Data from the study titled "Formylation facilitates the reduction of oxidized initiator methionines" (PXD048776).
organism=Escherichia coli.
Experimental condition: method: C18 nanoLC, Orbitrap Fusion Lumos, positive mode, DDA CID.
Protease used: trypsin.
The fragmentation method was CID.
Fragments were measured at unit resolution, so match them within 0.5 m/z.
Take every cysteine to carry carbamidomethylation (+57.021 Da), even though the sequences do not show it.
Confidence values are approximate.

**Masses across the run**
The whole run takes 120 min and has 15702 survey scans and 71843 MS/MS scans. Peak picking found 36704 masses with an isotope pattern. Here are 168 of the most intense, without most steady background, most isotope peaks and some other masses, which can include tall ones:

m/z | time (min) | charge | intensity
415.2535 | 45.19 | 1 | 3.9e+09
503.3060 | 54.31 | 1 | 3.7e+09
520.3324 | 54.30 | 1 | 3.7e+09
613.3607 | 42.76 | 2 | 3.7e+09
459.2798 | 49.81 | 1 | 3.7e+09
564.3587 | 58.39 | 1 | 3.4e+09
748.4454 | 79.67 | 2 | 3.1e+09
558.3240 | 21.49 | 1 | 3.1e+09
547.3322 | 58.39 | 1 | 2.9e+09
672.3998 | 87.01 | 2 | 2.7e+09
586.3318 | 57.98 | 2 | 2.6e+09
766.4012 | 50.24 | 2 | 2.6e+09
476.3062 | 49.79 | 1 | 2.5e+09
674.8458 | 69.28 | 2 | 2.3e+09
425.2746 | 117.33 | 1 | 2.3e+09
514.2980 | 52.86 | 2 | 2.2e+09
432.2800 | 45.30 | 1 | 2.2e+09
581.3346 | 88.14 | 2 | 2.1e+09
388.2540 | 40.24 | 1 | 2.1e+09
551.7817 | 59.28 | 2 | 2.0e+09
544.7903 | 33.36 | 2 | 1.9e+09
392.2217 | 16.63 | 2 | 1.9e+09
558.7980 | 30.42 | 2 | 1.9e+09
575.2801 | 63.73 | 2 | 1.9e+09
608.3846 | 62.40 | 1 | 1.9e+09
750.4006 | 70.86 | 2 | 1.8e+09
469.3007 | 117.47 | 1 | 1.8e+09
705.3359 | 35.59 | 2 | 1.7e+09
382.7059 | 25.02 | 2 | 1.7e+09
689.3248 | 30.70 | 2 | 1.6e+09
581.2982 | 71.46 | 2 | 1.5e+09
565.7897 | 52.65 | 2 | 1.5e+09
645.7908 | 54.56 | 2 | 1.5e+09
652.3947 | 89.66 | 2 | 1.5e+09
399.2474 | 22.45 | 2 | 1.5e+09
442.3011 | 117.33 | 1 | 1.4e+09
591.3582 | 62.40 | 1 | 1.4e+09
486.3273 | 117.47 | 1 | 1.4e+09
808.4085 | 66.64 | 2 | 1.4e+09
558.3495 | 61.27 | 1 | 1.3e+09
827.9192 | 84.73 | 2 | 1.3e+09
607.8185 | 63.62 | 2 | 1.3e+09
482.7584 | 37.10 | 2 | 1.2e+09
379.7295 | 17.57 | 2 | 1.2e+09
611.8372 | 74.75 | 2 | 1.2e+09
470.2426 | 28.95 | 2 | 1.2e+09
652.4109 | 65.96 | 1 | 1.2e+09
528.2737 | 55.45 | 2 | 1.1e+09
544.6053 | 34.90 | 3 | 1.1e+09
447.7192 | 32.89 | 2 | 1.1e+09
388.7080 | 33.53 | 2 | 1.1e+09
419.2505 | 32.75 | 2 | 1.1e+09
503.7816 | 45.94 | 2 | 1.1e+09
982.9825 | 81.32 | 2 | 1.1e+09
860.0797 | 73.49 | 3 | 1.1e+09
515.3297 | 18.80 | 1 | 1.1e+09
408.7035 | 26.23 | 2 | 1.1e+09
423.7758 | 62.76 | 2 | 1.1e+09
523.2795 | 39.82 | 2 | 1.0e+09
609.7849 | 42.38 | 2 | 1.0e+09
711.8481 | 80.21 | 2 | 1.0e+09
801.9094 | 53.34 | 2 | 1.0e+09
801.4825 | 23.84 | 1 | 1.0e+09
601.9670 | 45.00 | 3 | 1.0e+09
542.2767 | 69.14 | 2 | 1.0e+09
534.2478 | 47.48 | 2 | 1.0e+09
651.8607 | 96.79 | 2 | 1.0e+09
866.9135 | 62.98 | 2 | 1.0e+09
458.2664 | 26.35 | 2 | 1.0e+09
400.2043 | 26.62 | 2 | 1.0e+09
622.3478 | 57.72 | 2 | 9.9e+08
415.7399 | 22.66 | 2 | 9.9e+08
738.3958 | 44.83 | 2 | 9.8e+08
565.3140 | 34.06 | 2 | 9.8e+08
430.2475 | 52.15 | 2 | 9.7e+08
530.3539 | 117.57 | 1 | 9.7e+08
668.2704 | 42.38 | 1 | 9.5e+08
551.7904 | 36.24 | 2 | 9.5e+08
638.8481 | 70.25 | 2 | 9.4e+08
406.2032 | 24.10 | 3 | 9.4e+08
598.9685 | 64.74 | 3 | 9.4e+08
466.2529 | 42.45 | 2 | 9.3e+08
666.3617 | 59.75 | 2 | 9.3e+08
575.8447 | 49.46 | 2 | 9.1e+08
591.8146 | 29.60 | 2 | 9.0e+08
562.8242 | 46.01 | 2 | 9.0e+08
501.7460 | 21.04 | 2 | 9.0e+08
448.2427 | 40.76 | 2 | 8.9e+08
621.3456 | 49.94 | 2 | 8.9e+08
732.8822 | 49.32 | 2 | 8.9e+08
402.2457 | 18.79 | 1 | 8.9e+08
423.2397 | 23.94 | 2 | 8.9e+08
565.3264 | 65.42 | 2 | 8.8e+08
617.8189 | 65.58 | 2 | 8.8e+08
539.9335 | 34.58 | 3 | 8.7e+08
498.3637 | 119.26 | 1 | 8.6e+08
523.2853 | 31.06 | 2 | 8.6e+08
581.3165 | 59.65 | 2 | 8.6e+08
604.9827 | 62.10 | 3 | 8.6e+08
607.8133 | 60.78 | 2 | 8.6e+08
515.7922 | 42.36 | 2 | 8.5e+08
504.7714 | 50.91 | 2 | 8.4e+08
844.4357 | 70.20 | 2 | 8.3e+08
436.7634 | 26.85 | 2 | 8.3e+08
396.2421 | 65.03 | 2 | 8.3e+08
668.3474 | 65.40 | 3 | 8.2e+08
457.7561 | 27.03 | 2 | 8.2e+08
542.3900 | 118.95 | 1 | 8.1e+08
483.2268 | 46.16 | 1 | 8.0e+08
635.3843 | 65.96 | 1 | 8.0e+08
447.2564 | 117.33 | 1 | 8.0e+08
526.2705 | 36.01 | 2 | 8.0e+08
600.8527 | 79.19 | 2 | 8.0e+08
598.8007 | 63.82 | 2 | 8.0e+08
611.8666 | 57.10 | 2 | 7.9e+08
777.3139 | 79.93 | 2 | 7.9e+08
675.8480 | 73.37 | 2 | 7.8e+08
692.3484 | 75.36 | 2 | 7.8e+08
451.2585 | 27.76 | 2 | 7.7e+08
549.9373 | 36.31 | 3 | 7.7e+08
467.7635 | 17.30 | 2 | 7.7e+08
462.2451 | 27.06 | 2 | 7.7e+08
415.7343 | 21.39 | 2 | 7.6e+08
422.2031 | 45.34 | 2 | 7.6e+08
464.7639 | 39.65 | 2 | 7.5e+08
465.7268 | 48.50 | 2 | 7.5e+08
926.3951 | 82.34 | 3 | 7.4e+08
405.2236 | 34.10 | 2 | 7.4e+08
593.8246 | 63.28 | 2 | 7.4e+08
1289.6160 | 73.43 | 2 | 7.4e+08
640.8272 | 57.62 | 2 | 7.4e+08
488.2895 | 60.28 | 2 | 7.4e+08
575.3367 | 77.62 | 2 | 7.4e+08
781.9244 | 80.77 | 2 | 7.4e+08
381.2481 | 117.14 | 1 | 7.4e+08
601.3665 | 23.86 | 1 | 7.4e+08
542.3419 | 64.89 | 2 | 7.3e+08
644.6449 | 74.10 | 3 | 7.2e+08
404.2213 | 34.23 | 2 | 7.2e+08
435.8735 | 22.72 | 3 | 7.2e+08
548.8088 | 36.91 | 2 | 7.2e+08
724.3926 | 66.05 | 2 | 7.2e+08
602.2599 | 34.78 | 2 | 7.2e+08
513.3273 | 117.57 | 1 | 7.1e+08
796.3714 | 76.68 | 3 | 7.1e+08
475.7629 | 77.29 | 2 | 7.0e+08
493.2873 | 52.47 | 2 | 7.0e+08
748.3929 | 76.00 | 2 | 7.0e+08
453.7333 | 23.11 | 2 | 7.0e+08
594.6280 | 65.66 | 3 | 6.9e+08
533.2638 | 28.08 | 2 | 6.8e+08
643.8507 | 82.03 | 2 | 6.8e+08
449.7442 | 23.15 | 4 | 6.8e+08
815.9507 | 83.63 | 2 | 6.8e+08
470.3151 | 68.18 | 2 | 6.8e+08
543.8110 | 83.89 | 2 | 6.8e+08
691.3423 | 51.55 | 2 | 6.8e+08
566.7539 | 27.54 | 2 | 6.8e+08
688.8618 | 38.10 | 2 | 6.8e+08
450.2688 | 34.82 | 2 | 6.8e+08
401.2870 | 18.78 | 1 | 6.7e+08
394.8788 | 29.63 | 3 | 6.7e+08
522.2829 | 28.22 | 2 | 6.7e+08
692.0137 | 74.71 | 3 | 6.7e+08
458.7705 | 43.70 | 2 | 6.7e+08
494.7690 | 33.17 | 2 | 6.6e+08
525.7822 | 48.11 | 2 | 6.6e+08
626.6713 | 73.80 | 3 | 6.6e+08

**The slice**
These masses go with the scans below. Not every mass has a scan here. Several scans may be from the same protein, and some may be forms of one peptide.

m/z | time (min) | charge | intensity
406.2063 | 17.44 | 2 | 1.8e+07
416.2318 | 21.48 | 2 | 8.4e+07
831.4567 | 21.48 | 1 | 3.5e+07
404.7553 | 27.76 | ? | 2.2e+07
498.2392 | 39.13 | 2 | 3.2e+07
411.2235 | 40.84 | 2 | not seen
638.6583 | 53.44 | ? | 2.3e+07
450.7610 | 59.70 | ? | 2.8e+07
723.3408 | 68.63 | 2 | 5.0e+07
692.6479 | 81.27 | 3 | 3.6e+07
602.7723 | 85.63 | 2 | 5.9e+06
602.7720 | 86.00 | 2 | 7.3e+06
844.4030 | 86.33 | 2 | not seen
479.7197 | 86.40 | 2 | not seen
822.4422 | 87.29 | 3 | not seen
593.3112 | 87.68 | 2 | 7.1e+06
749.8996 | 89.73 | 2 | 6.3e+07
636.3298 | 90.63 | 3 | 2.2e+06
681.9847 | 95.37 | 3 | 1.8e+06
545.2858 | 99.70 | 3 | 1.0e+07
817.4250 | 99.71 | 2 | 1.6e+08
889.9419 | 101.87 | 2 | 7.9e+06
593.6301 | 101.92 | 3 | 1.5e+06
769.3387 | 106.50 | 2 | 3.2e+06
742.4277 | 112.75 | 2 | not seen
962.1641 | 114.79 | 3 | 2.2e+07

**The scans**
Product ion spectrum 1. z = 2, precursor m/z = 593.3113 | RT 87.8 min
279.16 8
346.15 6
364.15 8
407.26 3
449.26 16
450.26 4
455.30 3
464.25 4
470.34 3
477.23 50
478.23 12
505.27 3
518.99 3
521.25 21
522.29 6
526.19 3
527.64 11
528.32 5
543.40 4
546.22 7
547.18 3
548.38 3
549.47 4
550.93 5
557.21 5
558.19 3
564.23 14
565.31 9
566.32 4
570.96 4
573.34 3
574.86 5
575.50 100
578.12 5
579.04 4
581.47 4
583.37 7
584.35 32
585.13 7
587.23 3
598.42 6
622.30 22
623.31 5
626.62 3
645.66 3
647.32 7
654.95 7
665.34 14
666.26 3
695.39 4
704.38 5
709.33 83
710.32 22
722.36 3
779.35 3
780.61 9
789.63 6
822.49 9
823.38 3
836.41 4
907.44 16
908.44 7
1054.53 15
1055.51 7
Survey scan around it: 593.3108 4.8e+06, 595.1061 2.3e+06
Marked peaks: [(279.16, "y(2)"), (407.26, "y(4)"), (464.25, "y(5)"), (521.25, "y(6)"), (622.30, "y(7)"), (709.33, "y(8)"), (822.49, "y(9)"), (364.15, "b(3)"), (477.23, "b(4)"), (564.23, "b(5)"), (665.34, "b(6)"), (722.36, "b(7)"), (779.35, "b(8)"), (836.41, "b(9)"), (907.44, "b(10)"), (1054.53, "b(11)"), (346.15, "b(3)-H2O"), (546.22, "b(5)-H2O"), (647.32, "b(6)-H2O"), (704.38, "b(7)-H2O"), (449.26, "a(4)"), (584.35, "precursor-H2O²⁺"), (478.23, "b(4) 13C"), (522.29, "y(6) 13C"), (547.18, "b(5)-H2O 13C"), (623.31, "y(7) 13C"), (666.26, "b(6) 13C"), (710.32, "y(8) 13C"), (823.38, "y(9) 13C"), (908.44, "b(10) 13C"), (1055.51, "b(11) 13C")]
Peptide: ISYISTGGGAFL (0.99)

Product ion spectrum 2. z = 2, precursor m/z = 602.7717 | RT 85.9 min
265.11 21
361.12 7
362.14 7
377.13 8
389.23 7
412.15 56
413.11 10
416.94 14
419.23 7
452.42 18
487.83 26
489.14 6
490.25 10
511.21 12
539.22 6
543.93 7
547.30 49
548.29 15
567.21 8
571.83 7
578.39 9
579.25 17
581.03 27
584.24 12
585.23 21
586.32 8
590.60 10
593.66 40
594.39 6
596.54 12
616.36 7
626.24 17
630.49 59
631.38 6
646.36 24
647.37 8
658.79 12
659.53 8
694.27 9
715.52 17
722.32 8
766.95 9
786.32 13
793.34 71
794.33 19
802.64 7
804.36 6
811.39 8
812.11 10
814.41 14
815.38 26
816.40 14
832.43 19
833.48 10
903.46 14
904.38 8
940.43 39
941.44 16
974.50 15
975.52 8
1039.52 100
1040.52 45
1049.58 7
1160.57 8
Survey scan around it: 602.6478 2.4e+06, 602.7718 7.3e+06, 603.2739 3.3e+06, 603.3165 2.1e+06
Marked peaks: [(265.11, "y(2)"), (412.15, "y(3)"), (511.21, "y(4)"), (626.24, "y(5)"), (786.32, "y(6)"), (419.23, "b(4)"), (579.25, "b(5)"), (694.27, "b(6)"), (793.34, "b(7)"), (940.43, "b(8)"), (1039.52, "b(9)"), (593.66, "precursor-H2O²⁺"), (413.11, "y(3) 13C"), (794.33, "b(7) 13C"), (941.44, "b(8) 13C"), (1040.52, "b(9) 13C")]
Peptide: YAALCDVFVM(+15.99) (0.99)

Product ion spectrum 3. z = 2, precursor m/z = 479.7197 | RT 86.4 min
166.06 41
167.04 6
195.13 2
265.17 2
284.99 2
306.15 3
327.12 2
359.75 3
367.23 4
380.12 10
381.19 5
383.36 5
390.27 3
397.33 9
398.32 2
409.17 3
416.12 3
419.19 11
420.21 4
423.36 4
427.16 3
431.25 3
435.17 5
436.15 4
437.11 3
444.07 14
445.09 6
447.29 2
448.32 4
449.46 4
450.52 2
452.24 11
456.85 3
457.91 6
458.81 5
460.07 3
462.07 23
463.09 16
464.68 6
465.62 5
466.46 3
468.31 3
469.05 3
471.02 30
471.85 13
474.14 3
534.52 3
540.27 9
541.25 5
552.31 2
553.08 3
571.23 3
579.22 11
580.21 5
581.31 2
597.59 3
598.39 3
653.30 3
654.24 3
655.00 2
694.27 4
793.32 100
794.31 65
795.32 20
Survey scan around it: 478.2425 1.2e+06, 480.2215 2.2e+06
Against scan 2, the neutral mass is about 246.10 Da lighter. The peaks in common include that scan's b(4), b(5), b(6) and b(7). Shifted by that mass: scan 2's y(3) to 166.06 (y(1) here), y(4) to 265.17 (y(2) here), y(5) to 380.12 (y(3) here), y(6) to 540.27 (y(4) here).
Marked peaks: [(166.06, "y(1)"), (265.17, "y(2)"), (380.12, "y(3)"), (540.27, "y(4)"), (653.30, "y(5)"), (795.32, "y(7)"), (306.15, "b(3)"), (419.19, "b(4)"), (579.22, "b(5)"), (694.27, "b(6)"), (793.32, "b(7)"), (471.02, "precursor-H2O²⁺"), (420.21, "b(4) 13C"), (580.21, "b(5) 13C"), (794.31, "b(7) 13C")]
Peptide: YAALCDVF (0.99)

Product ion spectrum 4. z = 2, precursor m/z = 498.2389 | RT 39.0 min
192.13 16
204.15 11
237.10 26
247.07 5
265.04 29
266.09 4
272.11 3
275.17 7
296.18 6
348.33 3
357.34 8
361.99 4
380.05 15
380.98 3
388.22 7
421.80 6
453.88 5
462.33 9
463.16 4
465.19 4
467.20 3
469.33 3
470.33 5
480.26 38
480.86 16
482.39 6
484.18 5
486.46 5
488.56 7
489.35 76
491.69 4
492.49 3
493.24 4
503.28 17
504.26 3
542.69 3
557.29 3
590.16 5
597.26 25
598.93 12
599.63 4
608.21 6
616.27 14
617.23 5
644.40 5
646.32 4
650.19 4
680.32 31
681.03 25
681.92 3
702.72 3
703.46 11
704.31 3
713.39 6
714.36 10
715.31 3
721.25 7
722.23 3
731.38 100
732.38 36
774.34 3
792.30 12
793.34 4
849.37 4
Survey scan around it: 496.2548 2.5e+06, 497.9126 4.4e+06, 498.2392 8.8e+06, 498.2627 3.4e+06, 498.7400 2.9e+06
Marked peaks: [(204.15, "y(2)"), (275.17, "y(3)"), (388.22, "y(4)"), (503.28, "y(5)"), (616.27, "y(6)"), (731.38, "y(7)"), (265.04, "b(2)"), (380.05, "b(3)"), (493.24, "b(4)"), (608.21, "b(5)"), (721.25, "b(6)"), (792.30, "b(7)"), (849.37, "b(8)"), (713.39, "y(7)-H2O"), (714.36, "y(7)-NH3"), (357.34, "y(7)-H2O²⁺"), (247.07, "b(2)-H2O"), (361.99, "b(3)-H2O"), (590.16, "b(5)-H2O"), (774.34, "b(7)-H2O"), (237.10, "a(2)"), (465.19, "a(4)"), (489.35, "precursor-H2O²⁺"), (380.98, "b(3) 13C"), (504.26, "y(5) 13C"), (617.23, "y(6) 13C"), (715.31, "y(7)-NH3 13C"), (722.23, "b(6) 13C"), (732.38, "y(7) 13C"), (793.34, "b(7) 13C")]
Peptide: M(+31.99)TDLDLAGK (0.90)

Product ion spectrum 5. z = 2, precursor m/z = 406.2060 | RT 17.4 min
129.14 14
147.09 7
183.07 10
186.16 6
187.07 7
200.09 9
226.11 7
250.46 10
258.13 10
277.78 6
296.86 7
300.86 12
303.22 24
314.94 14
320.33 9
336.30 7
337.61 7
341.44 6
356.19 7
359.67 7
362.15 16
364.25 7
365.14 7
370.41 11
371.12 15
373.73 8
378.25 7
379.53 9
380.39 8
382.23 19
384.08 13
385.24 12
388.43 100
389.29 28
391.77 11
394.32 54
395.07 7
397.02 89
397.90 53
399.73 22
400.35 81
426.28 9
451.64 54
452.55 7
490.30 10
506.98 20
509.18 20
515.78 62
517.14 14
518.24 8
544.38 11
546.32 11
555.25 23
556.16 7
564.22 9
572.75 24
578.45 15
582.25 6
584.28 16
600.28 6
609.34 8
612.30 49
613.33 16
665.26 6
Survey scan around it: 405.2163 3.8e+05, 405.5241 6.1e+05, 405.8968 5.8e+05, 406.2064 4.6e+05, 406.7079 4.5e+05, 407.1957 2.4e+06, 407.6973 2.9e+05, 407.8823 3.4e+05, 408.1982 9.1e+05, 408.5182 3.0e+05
Marked peaks: [(147.09, "y(1)"), (303.22, "y(3)"), (555.25, "y(5)"), (612.30, "y(6)"), (200.09, "b(2)"), (394.32, "b(4)"), (509.18, "b(5)"), (665.26, "b(7)"), (129.14, "y(1)-H2O"), (186.16, "y(2)-H2O"), (187.07, "y(2)-NH3"), (183.07, "b(2)-NH3"), (397.02, "precursor-H2O²⁺"), (556.16, "y(5) 13C"), (613.33, "y(6) 13C")]
Peptide: AQGHDVGK (0.99)

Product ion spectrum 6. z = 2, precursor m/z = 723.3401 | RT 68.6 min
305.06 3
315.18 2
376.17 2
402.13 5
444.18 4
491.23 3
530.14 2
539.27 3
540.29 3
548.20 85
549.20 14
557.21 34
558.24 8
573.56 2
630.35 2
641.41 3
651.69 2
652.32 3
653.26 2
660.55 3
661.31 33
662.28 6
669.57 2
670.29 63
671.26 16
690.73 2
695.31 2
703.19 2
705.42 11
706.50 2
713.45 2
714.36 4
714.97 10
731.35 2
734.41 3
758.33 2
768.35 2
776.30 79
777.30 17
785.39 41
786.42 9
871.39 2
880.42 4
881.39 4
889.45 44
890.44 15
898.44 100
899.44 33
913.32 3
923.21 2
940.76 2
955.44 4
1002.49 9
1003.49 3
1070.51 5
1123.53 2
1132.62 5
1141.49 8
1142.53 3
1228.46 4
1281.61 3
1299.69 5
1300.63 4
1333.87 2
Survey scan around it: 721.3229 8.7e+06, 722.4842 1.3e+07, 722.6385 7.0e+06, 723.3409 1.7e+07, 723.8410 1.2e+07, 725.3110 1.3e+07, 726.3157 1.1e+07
Marked peaks: [(305.06, "y(3)"), (376.17, "y(4)"), (491.23, "y(5)"), (548.20, "y(6)"), (661.31, "y(7)"), (776.30, "y(8)"), (889.45, "y(9)"), (1002.49, "y(10)"), (444.18, "b(4)"), (557.21, "b(5)"), (670.29, "b(6)"), (785.39, "b(7)"), (898.44, "b(8)"), (955.44, "b(9)"), (1070.51, "b(10)"), (1141.49, "b(11)"), (1228.46, "b(12)"), (1299.69, "b(13)"), (758.33, "y(8)-H2O"), (871.39, "y(9)-H2O"), (539.27, "b(5)-H2O"), (652.32, "b(6)-H2O"), (768.35, "b(7)-NH3"), (880.42, "b(8)-H2O"), (1123.53, "b(11)-H2O"), (1281.61, "b(13)-H2O"), (714.36, "precursor-H2O²⁺"), (549.20, "y(6) 13C"), (558.24, "b(5) 13C"), (662.28, "y(7) 13C"), (671.26, "b(6) 13C"), (777.30, "y(8) 13C"), (786.42, "b(7) 13C"), (890.44, "y(9) 13C"), (899.44, "b(8) 13C"), (1003.49, "y(10) 13C"), (1142.53, "b(11) 13C"), (1300.63, "b(13) 13C")]
Peptide: ADEQILDIGDASAQ (0.99)

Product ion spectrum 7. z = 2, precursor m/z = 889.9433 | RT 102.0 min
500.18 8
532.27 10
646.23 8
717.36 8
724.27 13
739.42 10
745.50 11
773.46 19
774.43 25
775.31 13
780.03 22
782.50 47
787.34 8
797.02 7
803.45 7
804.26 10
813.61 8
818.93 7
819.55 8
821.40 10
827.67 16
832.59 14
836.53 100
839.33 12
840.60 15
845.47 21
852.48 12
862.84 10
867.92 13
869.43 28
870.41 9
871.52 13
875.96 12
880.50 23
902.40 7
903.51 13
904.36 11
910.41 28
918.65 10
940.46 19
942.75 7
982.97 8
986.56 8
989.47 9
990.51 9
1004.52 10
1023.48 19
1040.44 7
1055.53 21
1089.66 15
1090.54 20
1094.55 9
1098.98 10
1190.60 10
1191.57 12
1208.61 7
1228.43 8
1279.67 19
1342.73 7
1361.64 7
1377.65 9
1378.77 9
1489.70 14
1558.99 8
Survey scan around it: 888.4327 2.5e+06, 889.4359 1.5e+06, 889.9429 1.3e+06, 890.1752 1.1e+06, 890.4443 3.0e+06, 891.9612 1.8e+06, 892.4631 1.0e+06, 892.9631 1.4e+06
Marked peaks: [(724.27, "y(7)"), (839.33, "y(8)"), (910.41, "y(9)"), (1023.48, "y(10)"), (1094.55, "y(11)"), (1208.61, "y(12)"), (1279.67, "y(13)"), (500.18, "b(5)"), (869.43, "b(9)"), (940.46, "b(10)"), (1055.53, "b(11)"), (1342.73, "b(14)"), (1489.70, "b(15)"), (1190.60, "y(12)-H2O"), (1191.57, "y(12)-NH3"), (1361.64, "y(14)-NH3"), (739.42, "b(8)-NH3"), (870.41, "b(9) 13C")]
Peptide: GTEIVANAIADSEAFSIA (0.99)

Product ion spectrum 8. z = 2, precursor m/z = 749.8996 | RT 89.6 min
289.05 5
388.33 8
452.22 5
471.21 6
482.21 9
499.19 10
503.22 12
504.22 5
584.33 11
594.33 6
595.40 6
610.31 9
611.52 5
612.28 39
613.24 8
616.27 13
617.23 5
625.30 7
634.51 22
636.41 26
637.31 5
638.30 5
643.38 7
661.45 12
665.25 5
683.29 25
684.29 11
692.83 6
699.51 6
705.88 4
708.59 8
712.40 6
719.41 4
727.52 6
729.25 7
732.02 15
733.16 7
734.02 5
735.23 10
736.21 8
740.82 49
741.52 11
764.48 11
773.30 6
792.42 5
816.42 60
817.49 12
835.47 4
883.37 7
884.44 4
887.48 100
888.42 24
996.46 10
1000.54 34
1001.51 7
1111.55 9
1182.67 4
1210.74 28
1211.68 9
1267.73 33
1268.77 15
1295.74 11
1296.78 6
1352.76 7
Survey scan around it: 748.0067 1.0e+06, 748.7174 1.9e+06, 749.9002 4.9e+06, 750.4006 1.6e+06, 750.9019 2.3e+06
Marked peaks: [(388.33, "y(4)"), (503.22, "y(5)"), (616.27, "y(6)"), (816.42, "y(8)"), (887.48, "y(9)"), (1000.54, "y(10)"), (1210.74, "y(12)"), (1267.73, "y(13)"), (634.51, "y(13)²⁺"), (289.05, "b(3)"), (499.19, "b(5)"), (612.28, "b(6)"), (683.29, "b(7)"), (883.37, "b(9)"), (996.46, "b(10)"), (1111.55, "b(11)"), (1182.67, "b(12)"), (1295.74, "b(13)"), (1352.76, "b(14)"), (727.52, "y(7)-H2O"), (482.21, "b(5)-NH3"), (594.33, "b(6)-H2O"), (665.25, "b(7)-H2O"), (471.21, "a(5)"), (584.33, "a(6)"), (740.82, "precursor-H2O²⁺"), (504.22, "y(5) 13C"), (613.24, "b(6) 13C"), (617.23, "y(6) 13C"), (684.29, "b(7) 13C"), (817.49, "y(8) 13C"), (884.44, "b(9) 13C"), (888.42, "y(9) 13C"), (1001.51, "y(10) 13C"), (1211.68, "y(12) 13C"), (1268.77, "y(13) 13C"), (1296.78, "b(13) 13C")]
Peptide: CAGPLLAAELDALGK (0.99)

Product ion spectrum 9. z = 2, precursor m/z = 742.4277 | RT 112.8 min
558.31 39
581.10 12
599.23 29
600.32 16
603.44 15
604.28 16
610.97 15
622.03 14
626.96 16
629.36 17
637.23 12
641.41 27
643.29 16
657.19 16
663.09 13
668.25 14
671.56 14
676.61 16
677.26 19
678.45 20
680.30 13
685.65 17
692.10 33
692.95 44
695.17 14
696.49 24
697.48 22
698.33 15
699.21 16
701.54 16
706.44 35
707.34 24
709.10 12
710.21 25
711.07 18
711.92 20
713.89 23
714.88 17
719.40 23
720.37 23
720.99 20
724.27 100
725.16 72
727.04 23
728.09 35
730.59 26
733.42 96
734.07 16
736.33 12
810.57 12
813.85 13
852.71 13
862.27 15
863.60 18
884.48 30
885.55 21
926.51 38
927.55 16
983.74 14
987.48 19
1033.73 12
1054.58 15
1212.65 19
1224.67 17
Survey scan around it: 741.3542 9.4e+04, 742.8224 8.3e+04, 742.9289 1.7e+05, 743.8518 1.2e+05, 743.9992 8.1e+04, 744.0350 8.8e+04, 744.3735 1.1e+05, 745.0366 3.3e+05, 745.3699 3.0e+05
Marked peaks: [(558.31, "y(7)"), (657.19, "y(8)"), (1212.65, "y(15)"), (926.51, "b(11)"), (1054.58, "b(13)"), (1224.67, "b(15)"), (733.42, "precursor-H2O²⁺"), (927.55, "b(11) 13C")]
Peptide: SAIGAGLGSLVGAGIGAL (0.50); else something else (0.50)

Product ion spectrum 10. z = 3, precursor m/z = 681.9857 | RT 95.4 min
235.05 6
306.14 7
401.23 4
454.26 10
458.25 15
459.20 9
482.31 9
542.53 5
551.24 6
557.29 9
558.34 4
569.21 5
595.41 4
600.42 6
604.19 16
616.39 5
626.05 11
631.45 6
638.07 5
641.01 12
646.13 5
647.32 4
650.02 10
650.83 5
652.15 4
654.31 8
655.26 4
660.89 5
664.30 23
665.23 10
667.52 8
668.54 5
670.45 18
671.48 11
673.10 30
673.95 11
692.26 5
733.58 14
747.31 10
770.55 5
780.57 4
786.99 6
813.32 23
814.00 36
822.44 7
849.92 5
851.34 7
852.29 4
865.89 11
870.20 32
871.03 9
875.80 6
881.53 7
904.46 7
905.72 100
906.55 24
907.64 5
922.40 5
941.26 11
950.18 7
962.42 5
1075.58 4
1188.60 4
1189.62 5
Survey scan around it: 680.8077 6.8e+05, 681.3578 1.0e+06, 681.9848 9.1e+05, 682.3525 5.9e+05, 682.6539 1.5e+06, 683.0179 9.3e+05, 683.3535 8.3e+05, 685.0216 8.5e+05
Marked peaks: [(626.05, "y(11)²⁺"), (733.58, "y(13)²⁺"), (813.32, "y(14)²⁺"), (870.20, "y(15)²⁺"), (905.72, "y(16)²⁺"), (604.19, "y(16)³⁺"), (941.26, "y(17)²⁺"), (235.05, "b(2)"), (306.14, "b(3)"), (401.23, "b(4)-H2O"), (922.40, "b(8)-H2O")]
Peptide: YAALCDVFVMDAFGTAHR (0.90)

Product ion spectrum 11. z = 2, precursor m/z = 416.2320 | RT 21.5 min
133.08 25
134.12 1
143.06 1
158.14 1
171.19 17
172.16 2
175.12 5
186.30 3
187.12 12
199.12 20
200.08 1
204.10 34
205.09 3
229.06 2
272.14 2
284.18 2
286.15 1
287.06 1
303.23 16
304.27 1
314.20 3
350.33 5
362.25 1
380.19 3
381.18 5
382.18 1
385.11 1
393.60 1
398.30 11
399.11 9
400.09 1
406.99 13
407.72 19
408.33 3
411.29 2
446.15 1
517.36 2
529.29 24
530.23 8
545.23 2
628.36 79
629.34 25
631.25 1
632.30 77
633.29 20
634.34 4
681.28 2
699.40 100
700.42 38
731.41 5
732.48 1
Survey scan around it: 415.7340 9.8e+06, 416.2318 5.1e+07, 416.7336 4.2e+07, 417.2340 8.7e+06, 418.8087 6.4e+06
Marked peaks: [(133.08, "y(1)"), (204.10, "y(2)"), (303.23, "y(3)"), (529.29, "b(5)"), (628.36, "b(6)"), (699.40, "b(7)"), (350.33, "b(7)²⁺"), (187.12, "y(2)-NH3"), (398.30, "b(4)-H2O or y(4)-H2O"), (406.99, "precursor-H2O²⁺"), (530.23, "b(5) 13C"), (700.42, "b(7) 13C")]
Peptide: KGTEIVAN (0.98)

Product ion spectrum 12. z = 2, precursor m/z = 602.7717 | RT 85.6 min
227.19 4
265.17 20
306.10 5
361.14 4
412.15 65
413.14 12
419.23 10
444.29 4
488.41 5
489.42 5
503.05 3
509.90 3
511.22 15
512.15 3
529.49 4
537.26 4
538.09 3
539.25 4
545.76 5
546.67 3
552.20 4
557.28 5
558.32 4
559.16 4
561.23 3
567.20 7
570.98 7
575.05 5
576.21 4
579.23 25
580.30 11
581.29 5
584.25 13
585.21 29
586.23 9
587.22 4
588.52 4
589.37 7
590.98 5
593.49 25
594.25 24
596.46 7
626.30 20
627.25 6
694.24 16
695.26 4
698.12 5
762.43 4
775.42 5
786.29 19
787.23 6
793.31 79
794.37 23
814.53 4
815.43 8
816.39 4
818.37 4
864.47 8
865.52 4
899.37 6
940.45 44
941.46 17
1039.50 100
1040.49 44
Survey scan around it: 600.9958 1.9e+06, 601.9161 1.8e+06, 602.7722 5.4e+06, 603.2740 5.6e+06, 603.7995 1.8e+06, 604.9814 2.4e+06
The same precursor as scan 2 and at about the same time. Recurring here: that scan's b(7), b(8), b(9), y(2), y(3), y(4), y(5) and y(6).
Marked peaks: [(265.17, "y(2)"), (412.15, "y(3)"), (511.22, "y(4)"), (626.30, "y(5)"), (786.29, "y(6)"), (899.37, "y(7)"), (306.10, "b(3)"), (419.23, "b(4)"), (579.23, "b(5)"), (694.24, "b(6)"), (793.31, "b(7)"), (940.45, "b(8)"), (1039.50, "b(9)"), (561.23, "b(5)-H2O"), (413.14, "y(3) 13C"), (512.15, "y(4) 13C"), (580.30, "b(5) 13C"), (627.25, "y(5) 13C"), (695.26, "b(6) 13C"), (787.23, "y(6) 13C"), (794.37, "b(7) 13C"), (941.46, "b(8) 13C"), (1040.49, "b(9) 13C")]
Peptide: YAALCDVFVM(+15.99) (0.99)

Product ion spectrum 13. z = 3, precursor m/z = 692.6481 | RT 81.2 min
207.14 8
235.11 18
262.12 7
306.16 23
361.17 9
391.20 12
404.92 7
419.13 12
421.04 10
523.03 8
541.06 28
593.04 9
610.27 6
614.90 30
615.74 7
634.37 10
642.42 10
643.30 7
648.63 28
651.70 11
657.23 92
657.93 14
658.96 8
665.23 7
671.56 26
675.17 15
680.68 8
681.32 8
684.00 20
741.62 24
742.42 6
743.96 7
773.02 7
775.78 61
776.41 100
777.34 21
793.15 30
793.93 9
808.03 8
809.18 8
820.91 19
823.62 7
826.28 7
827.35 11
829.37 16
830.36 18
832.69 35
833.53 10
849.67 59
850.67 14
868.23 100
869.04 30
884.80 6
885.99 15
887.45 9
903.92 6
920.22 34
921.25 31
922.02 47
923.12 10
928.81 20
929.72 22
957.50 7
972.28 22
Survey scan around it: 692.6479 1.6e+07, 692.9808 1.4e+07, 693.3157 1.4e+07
Marked peaks: [(541.06, "y(5)"), (642.42, "y(11)²⁺"), (829.37, "y(14)²⁺"), (885.99, "y(15)²⁺"), (235.11, "b(2)"), (306.16, "b(3)"), (419.13, "b(4)"), (793.15, "b(7)"), (207.14, "a(2)"), (391.20, "a(4)")]
Peptide: YAALCDVFVM(+31.99)DAFGTAHR (0.40); else something else (0.60)

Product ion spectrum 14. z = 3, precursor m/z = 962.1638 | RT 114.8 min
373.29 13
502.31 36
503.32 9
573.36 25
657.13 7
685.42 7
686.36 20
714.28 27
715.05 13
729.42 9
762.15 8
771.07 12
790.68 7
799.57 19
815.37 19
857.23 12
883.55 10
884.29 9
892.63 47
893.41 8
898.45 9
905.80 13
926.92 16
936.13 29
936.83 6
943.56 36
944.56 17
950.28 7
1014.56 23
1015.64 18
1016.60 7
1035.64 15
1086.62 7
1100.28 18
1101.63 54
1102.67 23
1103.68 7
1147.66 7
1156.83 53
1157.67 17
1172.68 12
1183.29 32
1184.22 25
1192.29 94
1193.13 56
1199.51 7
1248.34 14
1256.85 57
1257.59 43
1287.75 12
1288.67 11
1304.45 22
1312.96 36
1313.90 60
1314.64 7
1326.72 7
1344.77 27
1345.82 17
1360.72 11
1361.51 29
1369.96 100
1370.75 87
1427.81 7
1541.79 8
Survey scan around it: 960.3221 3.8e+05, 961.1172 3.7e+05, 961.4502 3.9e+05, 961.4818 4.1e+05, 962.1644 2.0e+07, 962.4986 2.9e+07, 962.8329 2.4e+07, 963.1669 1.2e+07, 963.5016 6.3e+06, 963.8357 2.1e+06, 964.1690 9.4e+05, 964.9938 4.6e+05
Marked peaks: [(373.29, "y(3)"), (502.31, "y(4)"), (573.36, "y(5)"), (815.37, "y(7)"), (943.56, "y(8)"), (1014.56, "y(9)"), (1101.63, "y(10)"), (1172.68, "y(11)"), (1287.75, "y(12)"), (1344.77, "y(13)"), (729.42, "y(14)²⁺"), (1199.51, "b(11)"), (657.13, "b(12)²⁺"), (1427.81, "b(13)"), (771.07, "b(14)²⁺"), (799.57, "b(15)²⁺"), (857.23, "b(16)²⁺"), (892.63, "b(17)²⁺"), (936.13, "b(18)²⁺"), (1035.64, "b(20)²⁺"), (1100.28, "b(21)²⁺"), (1156.83, "b(22)²⁺"), (1192.29, "b(23)²⁺"), (1256.85, "b(24)²⁺"), (1312.96, "b(25)²⁺"), (1369.96, "b(26)²⁺"), (1326.72, "y(13)-H2O"), (883.55, "b(17)-H2O²⁺"), (926.92, "b(18)-H2O²⁺"), (1147.66, "b(22)-H2O²⁺"), (1183.29, "b(23)-H2O²⁺"), (1360.72, "b(26)-H2O²⁺"), (686.36, "y(6) or a(7)"), (714.28, "b(7) or b(13)²⁺"), (503.32, "y(4) 13C"), (944.56, "y(8) 13C"), (1015.64, "y(9) 13C"), (1102.67, "y(10) 13C"), (1288.67, "y(12) 13C"), (1345.82, "y(13) 13C")]
Peptide: SVNDVKADEQILDIGDASAQELAEILK (0.99)

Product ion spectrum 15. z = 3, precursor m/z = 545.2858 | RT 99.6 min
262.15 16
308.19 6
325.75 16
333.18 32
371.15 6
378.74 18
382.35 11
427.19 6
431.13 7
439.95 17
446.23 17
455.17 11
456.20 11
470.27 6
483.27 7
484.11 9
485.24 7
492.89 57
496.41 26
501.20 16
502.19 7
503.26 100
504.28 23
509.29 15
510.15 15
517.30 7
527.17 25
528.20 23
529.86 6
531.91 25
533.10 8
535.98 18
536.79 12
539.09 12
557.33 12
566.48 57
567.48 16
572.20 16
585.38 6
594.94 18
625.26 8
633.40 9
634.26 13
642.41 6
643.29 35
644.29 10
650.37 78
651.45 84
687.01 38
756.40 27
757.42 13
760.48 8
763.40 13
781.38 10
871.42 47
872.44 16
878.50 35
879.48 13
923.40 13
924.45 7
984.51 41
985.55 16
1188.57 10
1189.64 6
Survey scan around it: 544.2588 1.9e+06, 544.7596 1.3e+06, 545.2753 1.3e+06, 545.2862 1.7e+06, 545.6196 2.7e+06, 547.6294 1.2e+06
Marked peaks: [(262.15, "y(2)"), (333.18, "y(3)"), (446.23, "y(4)"), (503.26, "y(5)"), (650.37, "y(6)"), (325.75, "y(6)²⁺"), (763.40, "y(7)"), (382.35, "y(7)²⁺"), (878.50, "y(8)"), (439.95, "y(8)²⁺"), (496.41, "y(9)²⁺"), (531.91, "y(10)²⁺"), (760.48, "y(15)²⁺"), (501.20, "b(6)"), (572.20, "b(7)"), (643.29, "b(8)"), (756.40, "b(9)"), (378.74, "b(9)²⁺"), (871.42, "b(10)"), (984.51, "b(11)"), (492.89, "b(11)²⁺"), (566.48, "b(12)²⁺"), (1188.57, "b(13)"), (594.94, "b(13)²⁺"), (651.45, "b(14)²⁺"), (687.01, "b(15)²⁺"), (371.15, "b(5)-NH3"), (483.27, "b(6)-H2O"), (625.26, "b(8)-H2O"), (427.19, "b(10)-H2O²⁺"), (557.33, "b(12)-H2O²⁺"), (642.41, "b(14)-H2O²⁺"), (502.19, "b(6) 13C"), (504.28, "y(5) 13C"), (644.29, "b(8) 13C"), (757.42, "b(9) 13C"), (872.44, "b(10) 13C"), (879.48, "y(8) 13C"), (985.55, "b(11) 13C"), (1189.64, "b(13) 13C")]
Peptide: GGGDTLAAIDLFGIADK (0.99)

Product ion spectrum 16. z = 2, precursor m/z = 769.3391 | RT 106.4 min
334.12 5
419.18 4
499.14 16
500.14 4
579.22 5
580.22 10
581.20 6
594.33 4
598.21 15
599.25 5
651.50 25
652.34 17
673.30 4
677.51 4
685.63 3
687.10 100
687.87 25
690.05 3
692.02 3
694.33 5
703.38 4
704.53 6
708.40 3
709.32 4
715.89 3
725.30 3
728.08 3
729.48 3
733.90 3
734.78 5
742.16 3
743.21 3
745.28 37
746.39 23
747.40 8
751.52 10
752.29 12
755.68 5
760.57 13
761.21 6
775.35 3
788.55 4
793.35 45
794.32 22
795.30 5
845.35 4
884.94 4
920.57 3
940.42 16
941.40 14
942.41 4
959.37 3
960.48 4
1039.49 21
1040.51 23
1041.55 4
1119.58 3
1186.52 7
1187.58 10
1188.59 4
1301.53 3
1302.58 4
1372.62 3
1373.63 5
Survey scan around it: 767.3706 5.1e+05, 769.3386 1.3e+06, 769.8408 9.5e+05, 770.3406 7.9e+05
Compared with scan 2, the neutral mass is about 333.13 Da heavier. The peaks in common include that scan's b(4), b(5), b(6), b(7), b(8) and b(9). Shifted by that mass: scan 2's y(2) to 598.21 (y(5) here), y(3) to 745.28 (y(6) here), y(5) to 959.37 (y(8) here), y(6) to 1119.58 (y(9) here).
Marked peaks: [(499.14, "y(4)"), (598.21, "y(5)"), (745.28, "y(6)"), (959.37, "y(8)"), (1119.58, "y(9)"), (419.18, "b(4)"), (579.22, "b(5)"), (694.33, "b(6)"), (793.35, "b(7)"), (940.42, "b(8)"), (1039.49, "b(9)"), (1186.52, "b(10)"), (1301.53, "b(11)"), (1372.62, "b(12)"), (334.12, "y(3)-H2O"), (580.22, "y(5)-H2O"), (775.35, "b(7)-H2O"), (760.57, "precursor-H2O²⁺"), (500.14, "y(4) 13C"), (599.25, "y(5) 13C"), (746.39, "y(6) 13C"), (794.32, "b(7) 13C")]
Peptide: YAALCDVFVM(+15.99)DAF (0.99)

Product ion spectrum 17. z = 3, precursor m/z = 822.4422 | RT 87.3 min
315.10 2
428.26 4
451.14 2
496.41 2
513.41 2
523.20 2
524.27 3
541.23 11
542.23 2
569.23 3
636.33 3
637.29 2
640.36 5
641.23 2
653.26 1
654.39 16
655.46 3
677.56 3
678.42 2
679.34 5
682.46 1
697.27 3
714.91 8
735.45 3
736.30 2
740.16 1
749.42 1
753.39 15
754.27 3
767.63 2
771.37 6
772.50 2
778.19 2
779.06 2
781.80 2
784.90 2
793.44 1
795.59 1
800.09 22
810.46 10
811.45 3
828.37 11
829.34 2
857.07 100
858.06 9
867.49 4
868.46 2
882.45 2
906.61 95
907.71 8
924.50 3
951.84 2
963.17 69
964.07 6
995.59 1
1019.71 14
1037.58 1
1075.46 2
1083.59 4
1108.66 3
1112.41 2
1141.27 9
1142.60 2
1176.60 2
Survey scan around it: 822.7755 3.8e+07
Marked peaks: [(882.45, "y(9)"), (679.34, "y(13)²⁺"), (714.91, "y(14)²⁺"), (771.37, "y(15)²⁺"), (800.09, "y(16)²⁺"), (857.07, "y(18)²⁺"), (906.61, "y(19)²⁺"), (963.17, "y(20)²⁺"), (1019.71, "y(21)²⁺"), (1083.59, "y(22)²⁺"), (1141.27, "y(23)²⁺"), (428.26, "b(4)"), (541.23, "b(5)"), (654.39, "b(6)"), (753.39, "b(7)"), (810.46, "b(8)"), (867.49, "b(9)"), (924.50, "b(10)"), (1108.66, "b(12)"), (524.27, "b(5)-NH3"), (636.33, "b(6)-H2O"), (735.45, "b(7)-H2O"), (828.37, "y(17)²⁺ or b(17)²⁺"), (542.23, "b(5) 13C"), (655.46, "b(6) 13C"), (754.27, "b(7) 13C"), (868.46, "b(9) 13C")]
Peptide: IADQLIVGGGIANTFIAAQGHDVGK (0.99)

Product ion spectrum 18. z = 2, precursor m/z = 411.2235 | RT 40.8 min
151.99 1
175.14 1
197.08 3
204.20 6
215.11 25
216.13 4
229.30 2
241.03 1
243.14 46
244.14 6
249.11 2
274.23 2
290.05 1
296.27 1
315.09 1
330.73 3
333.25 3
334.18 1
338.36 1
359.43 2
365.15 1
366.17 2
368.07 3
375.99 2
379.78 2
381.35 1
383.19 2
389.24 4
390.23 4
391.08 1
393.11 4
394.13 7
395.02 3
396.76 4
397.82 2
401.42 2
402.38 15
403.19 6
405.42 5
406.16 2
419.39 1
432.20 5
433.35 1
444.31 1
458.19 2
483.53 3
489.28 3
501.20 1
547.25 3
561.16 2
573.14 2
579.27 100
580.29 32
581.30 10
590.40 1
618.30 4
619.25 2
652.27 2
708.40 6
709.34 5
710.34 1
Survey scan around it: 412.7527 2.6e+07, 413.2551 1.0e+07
Marked peaks: [(204.20, "y(2)"), (333.25, "y(3)"), (432.20, "y(4)"), (579.27, "y(5)"), (708.40, "y(6)"), (243.14, "b(2)"), (390.23, "b(3)"), (489.28, "b(4)"), (618.30, "b(5)"), (215.11, "a(2)"), (402.38, "precursor-H2O²⁺"), (391.08, "b(3) 13C"), (433.35, "y(4) 13C"), (580.29, "y(5) 13C"), (619.25, "b(5) 13C")]
Peptide: LEFVEGK (0.98)

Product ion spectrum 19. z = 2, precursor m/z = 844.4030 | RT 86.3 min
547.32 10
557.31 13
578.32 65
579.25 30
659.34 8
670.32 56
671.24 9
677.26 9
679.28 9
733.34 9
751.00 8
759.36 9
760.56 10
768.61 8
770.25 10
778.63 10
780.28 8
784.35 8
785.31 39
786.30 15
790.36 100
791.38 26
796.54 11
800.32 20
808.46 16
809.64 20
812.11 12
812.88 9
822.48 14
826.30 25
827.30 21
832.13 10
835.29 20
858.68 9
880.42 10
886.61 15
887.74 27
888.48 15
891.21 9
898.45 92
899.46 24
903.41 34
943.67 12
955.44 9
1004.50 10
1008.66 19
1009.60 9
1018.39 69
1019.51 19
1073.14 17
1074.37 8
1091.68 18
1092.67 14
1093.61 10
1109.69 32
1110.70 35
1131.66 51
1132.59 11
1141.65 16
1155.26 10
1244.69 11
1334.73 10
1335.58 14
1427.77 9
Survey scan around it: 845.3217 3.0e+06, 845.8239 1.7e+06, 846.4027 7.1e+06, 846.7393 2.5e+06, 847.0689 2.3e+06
Against scan 6, the neutral mass is about 242.13 Da heavier. Shared peaks include that scan's b(5), b(6), b(7), b(8), b(9) and b(11). Shifted by that mass: that scan's y(3) to 547.32 (y(5) here), y(5) to 733.34 (y(7) here), y(6) to 790.36 (y(8) here), y(7) to 903.41 (y(9) here), y(8) to 1018.39 (y(10) here).
Marked peaks: [(547.32, "y(5)"), (733.34, "y(7)"), (790.36, "y(8)"), (903.41, "y(9)"), (1018.39, "y(10)"), (1131.66, "y(11)"), (1244.69, "y(12)"), (557.31, "b(5)"), (670.32, "b(6)"), (785.31, "b(7)"), (898.45, "b(8)"), (955.44, "b(9)"), (1141.65, "b(11)"), (1427.77, "b(14)"), (880.42, "b(8)-H2O"), (835.29, "precursor-H2O²⁺"), (671.24, "b(6) 13C"), (786.30, "b(7) 13C"), (791.38, "y(8) 13C"), (899.46, "b(8) 13C"), (1019.51, "y(10) 13C"), (1132.59, "y(11) 13C")]
Peptide: ADEQILDIGDASAQEL (0.99)

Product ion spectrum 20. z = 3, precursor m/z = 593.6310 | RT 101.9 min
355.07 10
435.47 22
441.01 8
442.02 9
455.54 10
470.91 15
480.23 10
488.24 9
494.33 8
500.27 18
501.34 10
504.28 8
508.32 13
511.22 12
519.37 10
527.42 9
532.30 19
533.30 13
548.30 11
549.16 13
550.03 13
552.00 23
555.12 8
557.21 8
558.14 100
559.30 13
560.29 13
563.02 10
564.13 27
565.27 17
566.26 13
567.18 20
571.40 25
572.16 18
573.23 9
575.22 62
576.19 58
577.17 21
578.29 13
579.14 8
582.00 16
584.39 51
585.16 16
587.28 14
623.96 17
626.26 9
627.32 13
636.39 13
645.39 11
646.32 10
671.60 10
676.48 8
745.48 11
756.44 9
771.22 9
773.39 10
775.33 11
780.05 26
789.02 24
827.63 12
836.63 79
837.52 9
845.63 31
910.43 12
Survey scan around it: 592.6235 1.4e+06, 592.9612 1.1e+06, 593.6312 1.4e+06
Marked peaks: [(508.32, "y(5)"), (910.43, "y(9)"), (500.27, "b(5)"), (571.40, "b(6)"), (756.44, "b(8)"), (435.47, "b(9)²⁺"), (470.91, "b(10)²⁺"), (636.39, "b(13)²⁺"), (745.48, "b(15)²⁺"), (789.02, "b(16)²⁺"), (845.63, "b(17)²⁺"), (836.63, "b(17)-H2O²⁺")]
Peptide: GTEIVANAIADSEAFSIA (0.85); else something else (0.15)

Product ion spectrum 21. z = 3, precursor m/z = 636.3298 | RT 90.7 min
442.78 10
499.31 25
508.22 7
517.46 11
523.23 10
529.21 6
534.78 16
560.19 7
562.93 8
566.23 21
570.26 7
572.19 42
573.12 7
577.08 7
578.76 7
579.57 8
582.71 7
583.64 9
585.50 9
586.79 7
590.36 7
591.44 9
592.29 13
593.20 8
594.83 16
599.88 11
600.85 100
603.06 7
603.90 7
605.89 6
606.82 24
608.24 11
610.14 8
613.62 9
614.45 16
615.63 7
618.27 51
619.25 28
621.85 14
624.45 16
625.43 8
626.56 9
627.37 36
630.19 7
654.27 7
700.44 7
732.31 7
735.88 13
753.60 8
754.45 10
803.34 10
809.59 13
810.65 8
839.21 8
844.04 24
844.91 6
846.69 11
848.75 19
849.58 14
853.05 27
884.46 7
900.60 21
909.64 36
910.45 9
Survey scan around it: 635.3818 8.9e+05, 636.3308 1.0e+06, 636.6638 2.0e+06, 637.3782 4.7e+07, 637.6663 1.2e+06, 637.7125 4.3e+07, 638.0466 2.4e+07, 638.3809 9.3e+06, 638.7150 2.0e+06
Against scan 20, this peptide measures about 128.10 Da heavier. The peaks in common include that scan's y(5). Moved by the same mass, divided by the ion's charge: scan 20's b(8) to 884.46 (b(9) here), b(9)²⁺ to 499.31 (b(10)²⁺ here), b(10)²⁺ to 534.78 (b(11)²⁺ here), b(13)²⁺ to 700.44 (b(14)²⁺ here), b(15)²⁺ to 809.59 (b(16)²⁺ here).
Marked peaks: [(508.22, "y(5)"), (529.21, "b(5)"), (884.46, "b(9)"), (442.78, "b(9)²⁺"), (499.31, "b(10)²⁺"), (534.78, "b(11)²⁺"), (592.29, "b(12)²⁺"), (700.44, "b(14)²⁺"), (735.88, "b(15)²⁺"), (809.59, "b(16)²⁺"), (853.05, "b(17)²⁺"), (909.64, "b(18)²⁺")]
Peptide: KGTEIVANAIADSEAFSIA (0.99)

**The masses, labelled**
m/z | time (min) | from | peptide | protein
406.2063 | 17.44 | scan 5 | AQGHDVGK | pgk
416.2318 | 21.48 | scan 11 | KGTEIVAN | pgk
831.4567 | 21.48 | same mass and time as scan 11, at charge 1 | KGTEIVAN | pgk
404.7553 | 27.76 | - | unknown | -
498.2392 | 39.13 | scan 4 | M(+31.99)TDLDLAGK | pgk
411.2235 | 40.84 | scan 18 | LEFVEGK | pgk
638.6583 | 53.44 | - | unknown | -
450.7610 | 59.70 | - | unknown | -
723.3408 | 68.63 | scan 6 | ADEQILDIGDASAQ | pgk
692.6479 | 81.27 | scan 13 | YAALCDVFVM(+31.99)DAFGTAHR (only a guess) | pgk, if the peptide is right
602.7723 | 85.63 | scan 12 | YAALCDVFVM(+15.99) | pgk
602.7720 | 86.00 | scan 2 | YAALCDVFVM(+15.99) | pgk
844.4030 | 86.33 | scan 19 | ADEQILDIGDASAQEL | pgk
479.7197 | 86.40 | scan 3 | YAALCDVF | pgk
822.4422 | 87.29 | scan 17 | IADQLIVGGGIANTFIAAQGHDVGK | pgk
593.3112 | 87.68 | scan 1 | ISYISTGGGAFL | pgk
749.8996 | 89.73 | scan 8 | CAGPLLAAELDALGK | pgk
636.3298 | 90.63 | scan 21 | KGTEIVANAIADSEAFSIA | pgk
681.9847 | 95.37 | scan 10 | YAALCDVFVMDAFGTAHR | pgk
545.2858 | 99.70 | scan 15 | GGGDTLAAIDLFGIADK | pgk
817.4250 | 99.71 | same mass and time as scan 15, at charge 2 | GGGDTLAAIDLFGIADK | pgk
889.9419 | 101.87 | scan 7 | GTEIVANAIADSEAFSIA | pgk
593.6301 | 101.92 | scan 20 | GTEIVANAIADSEAFSIA | pgk
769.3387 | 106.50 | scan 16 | YAALCDVFVM(+15.99)DAF | pgk
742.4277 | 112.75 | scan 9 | SAIGAGLGSLVGAGIGAL (only a guess) | yiaD, if the peptide is right
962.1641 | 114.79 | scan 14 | SVNDVKADEQILDIGDASAQELAEILK | pgk

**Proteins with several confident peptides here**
- Scans 1, 2, 3, 4, 5, 6, 7, 8, 10, 11, 12, 14, 15, 16, 17, 18, 19, 20 and 21: 17 peptides of Phosphoglycerate kinase (pgk, Q8XD03). These scans cover residues 6-14, 129-146, 162-176, 207-231, 273-299 and 320-373 of its 387 residues. Scan 13 may belong here too.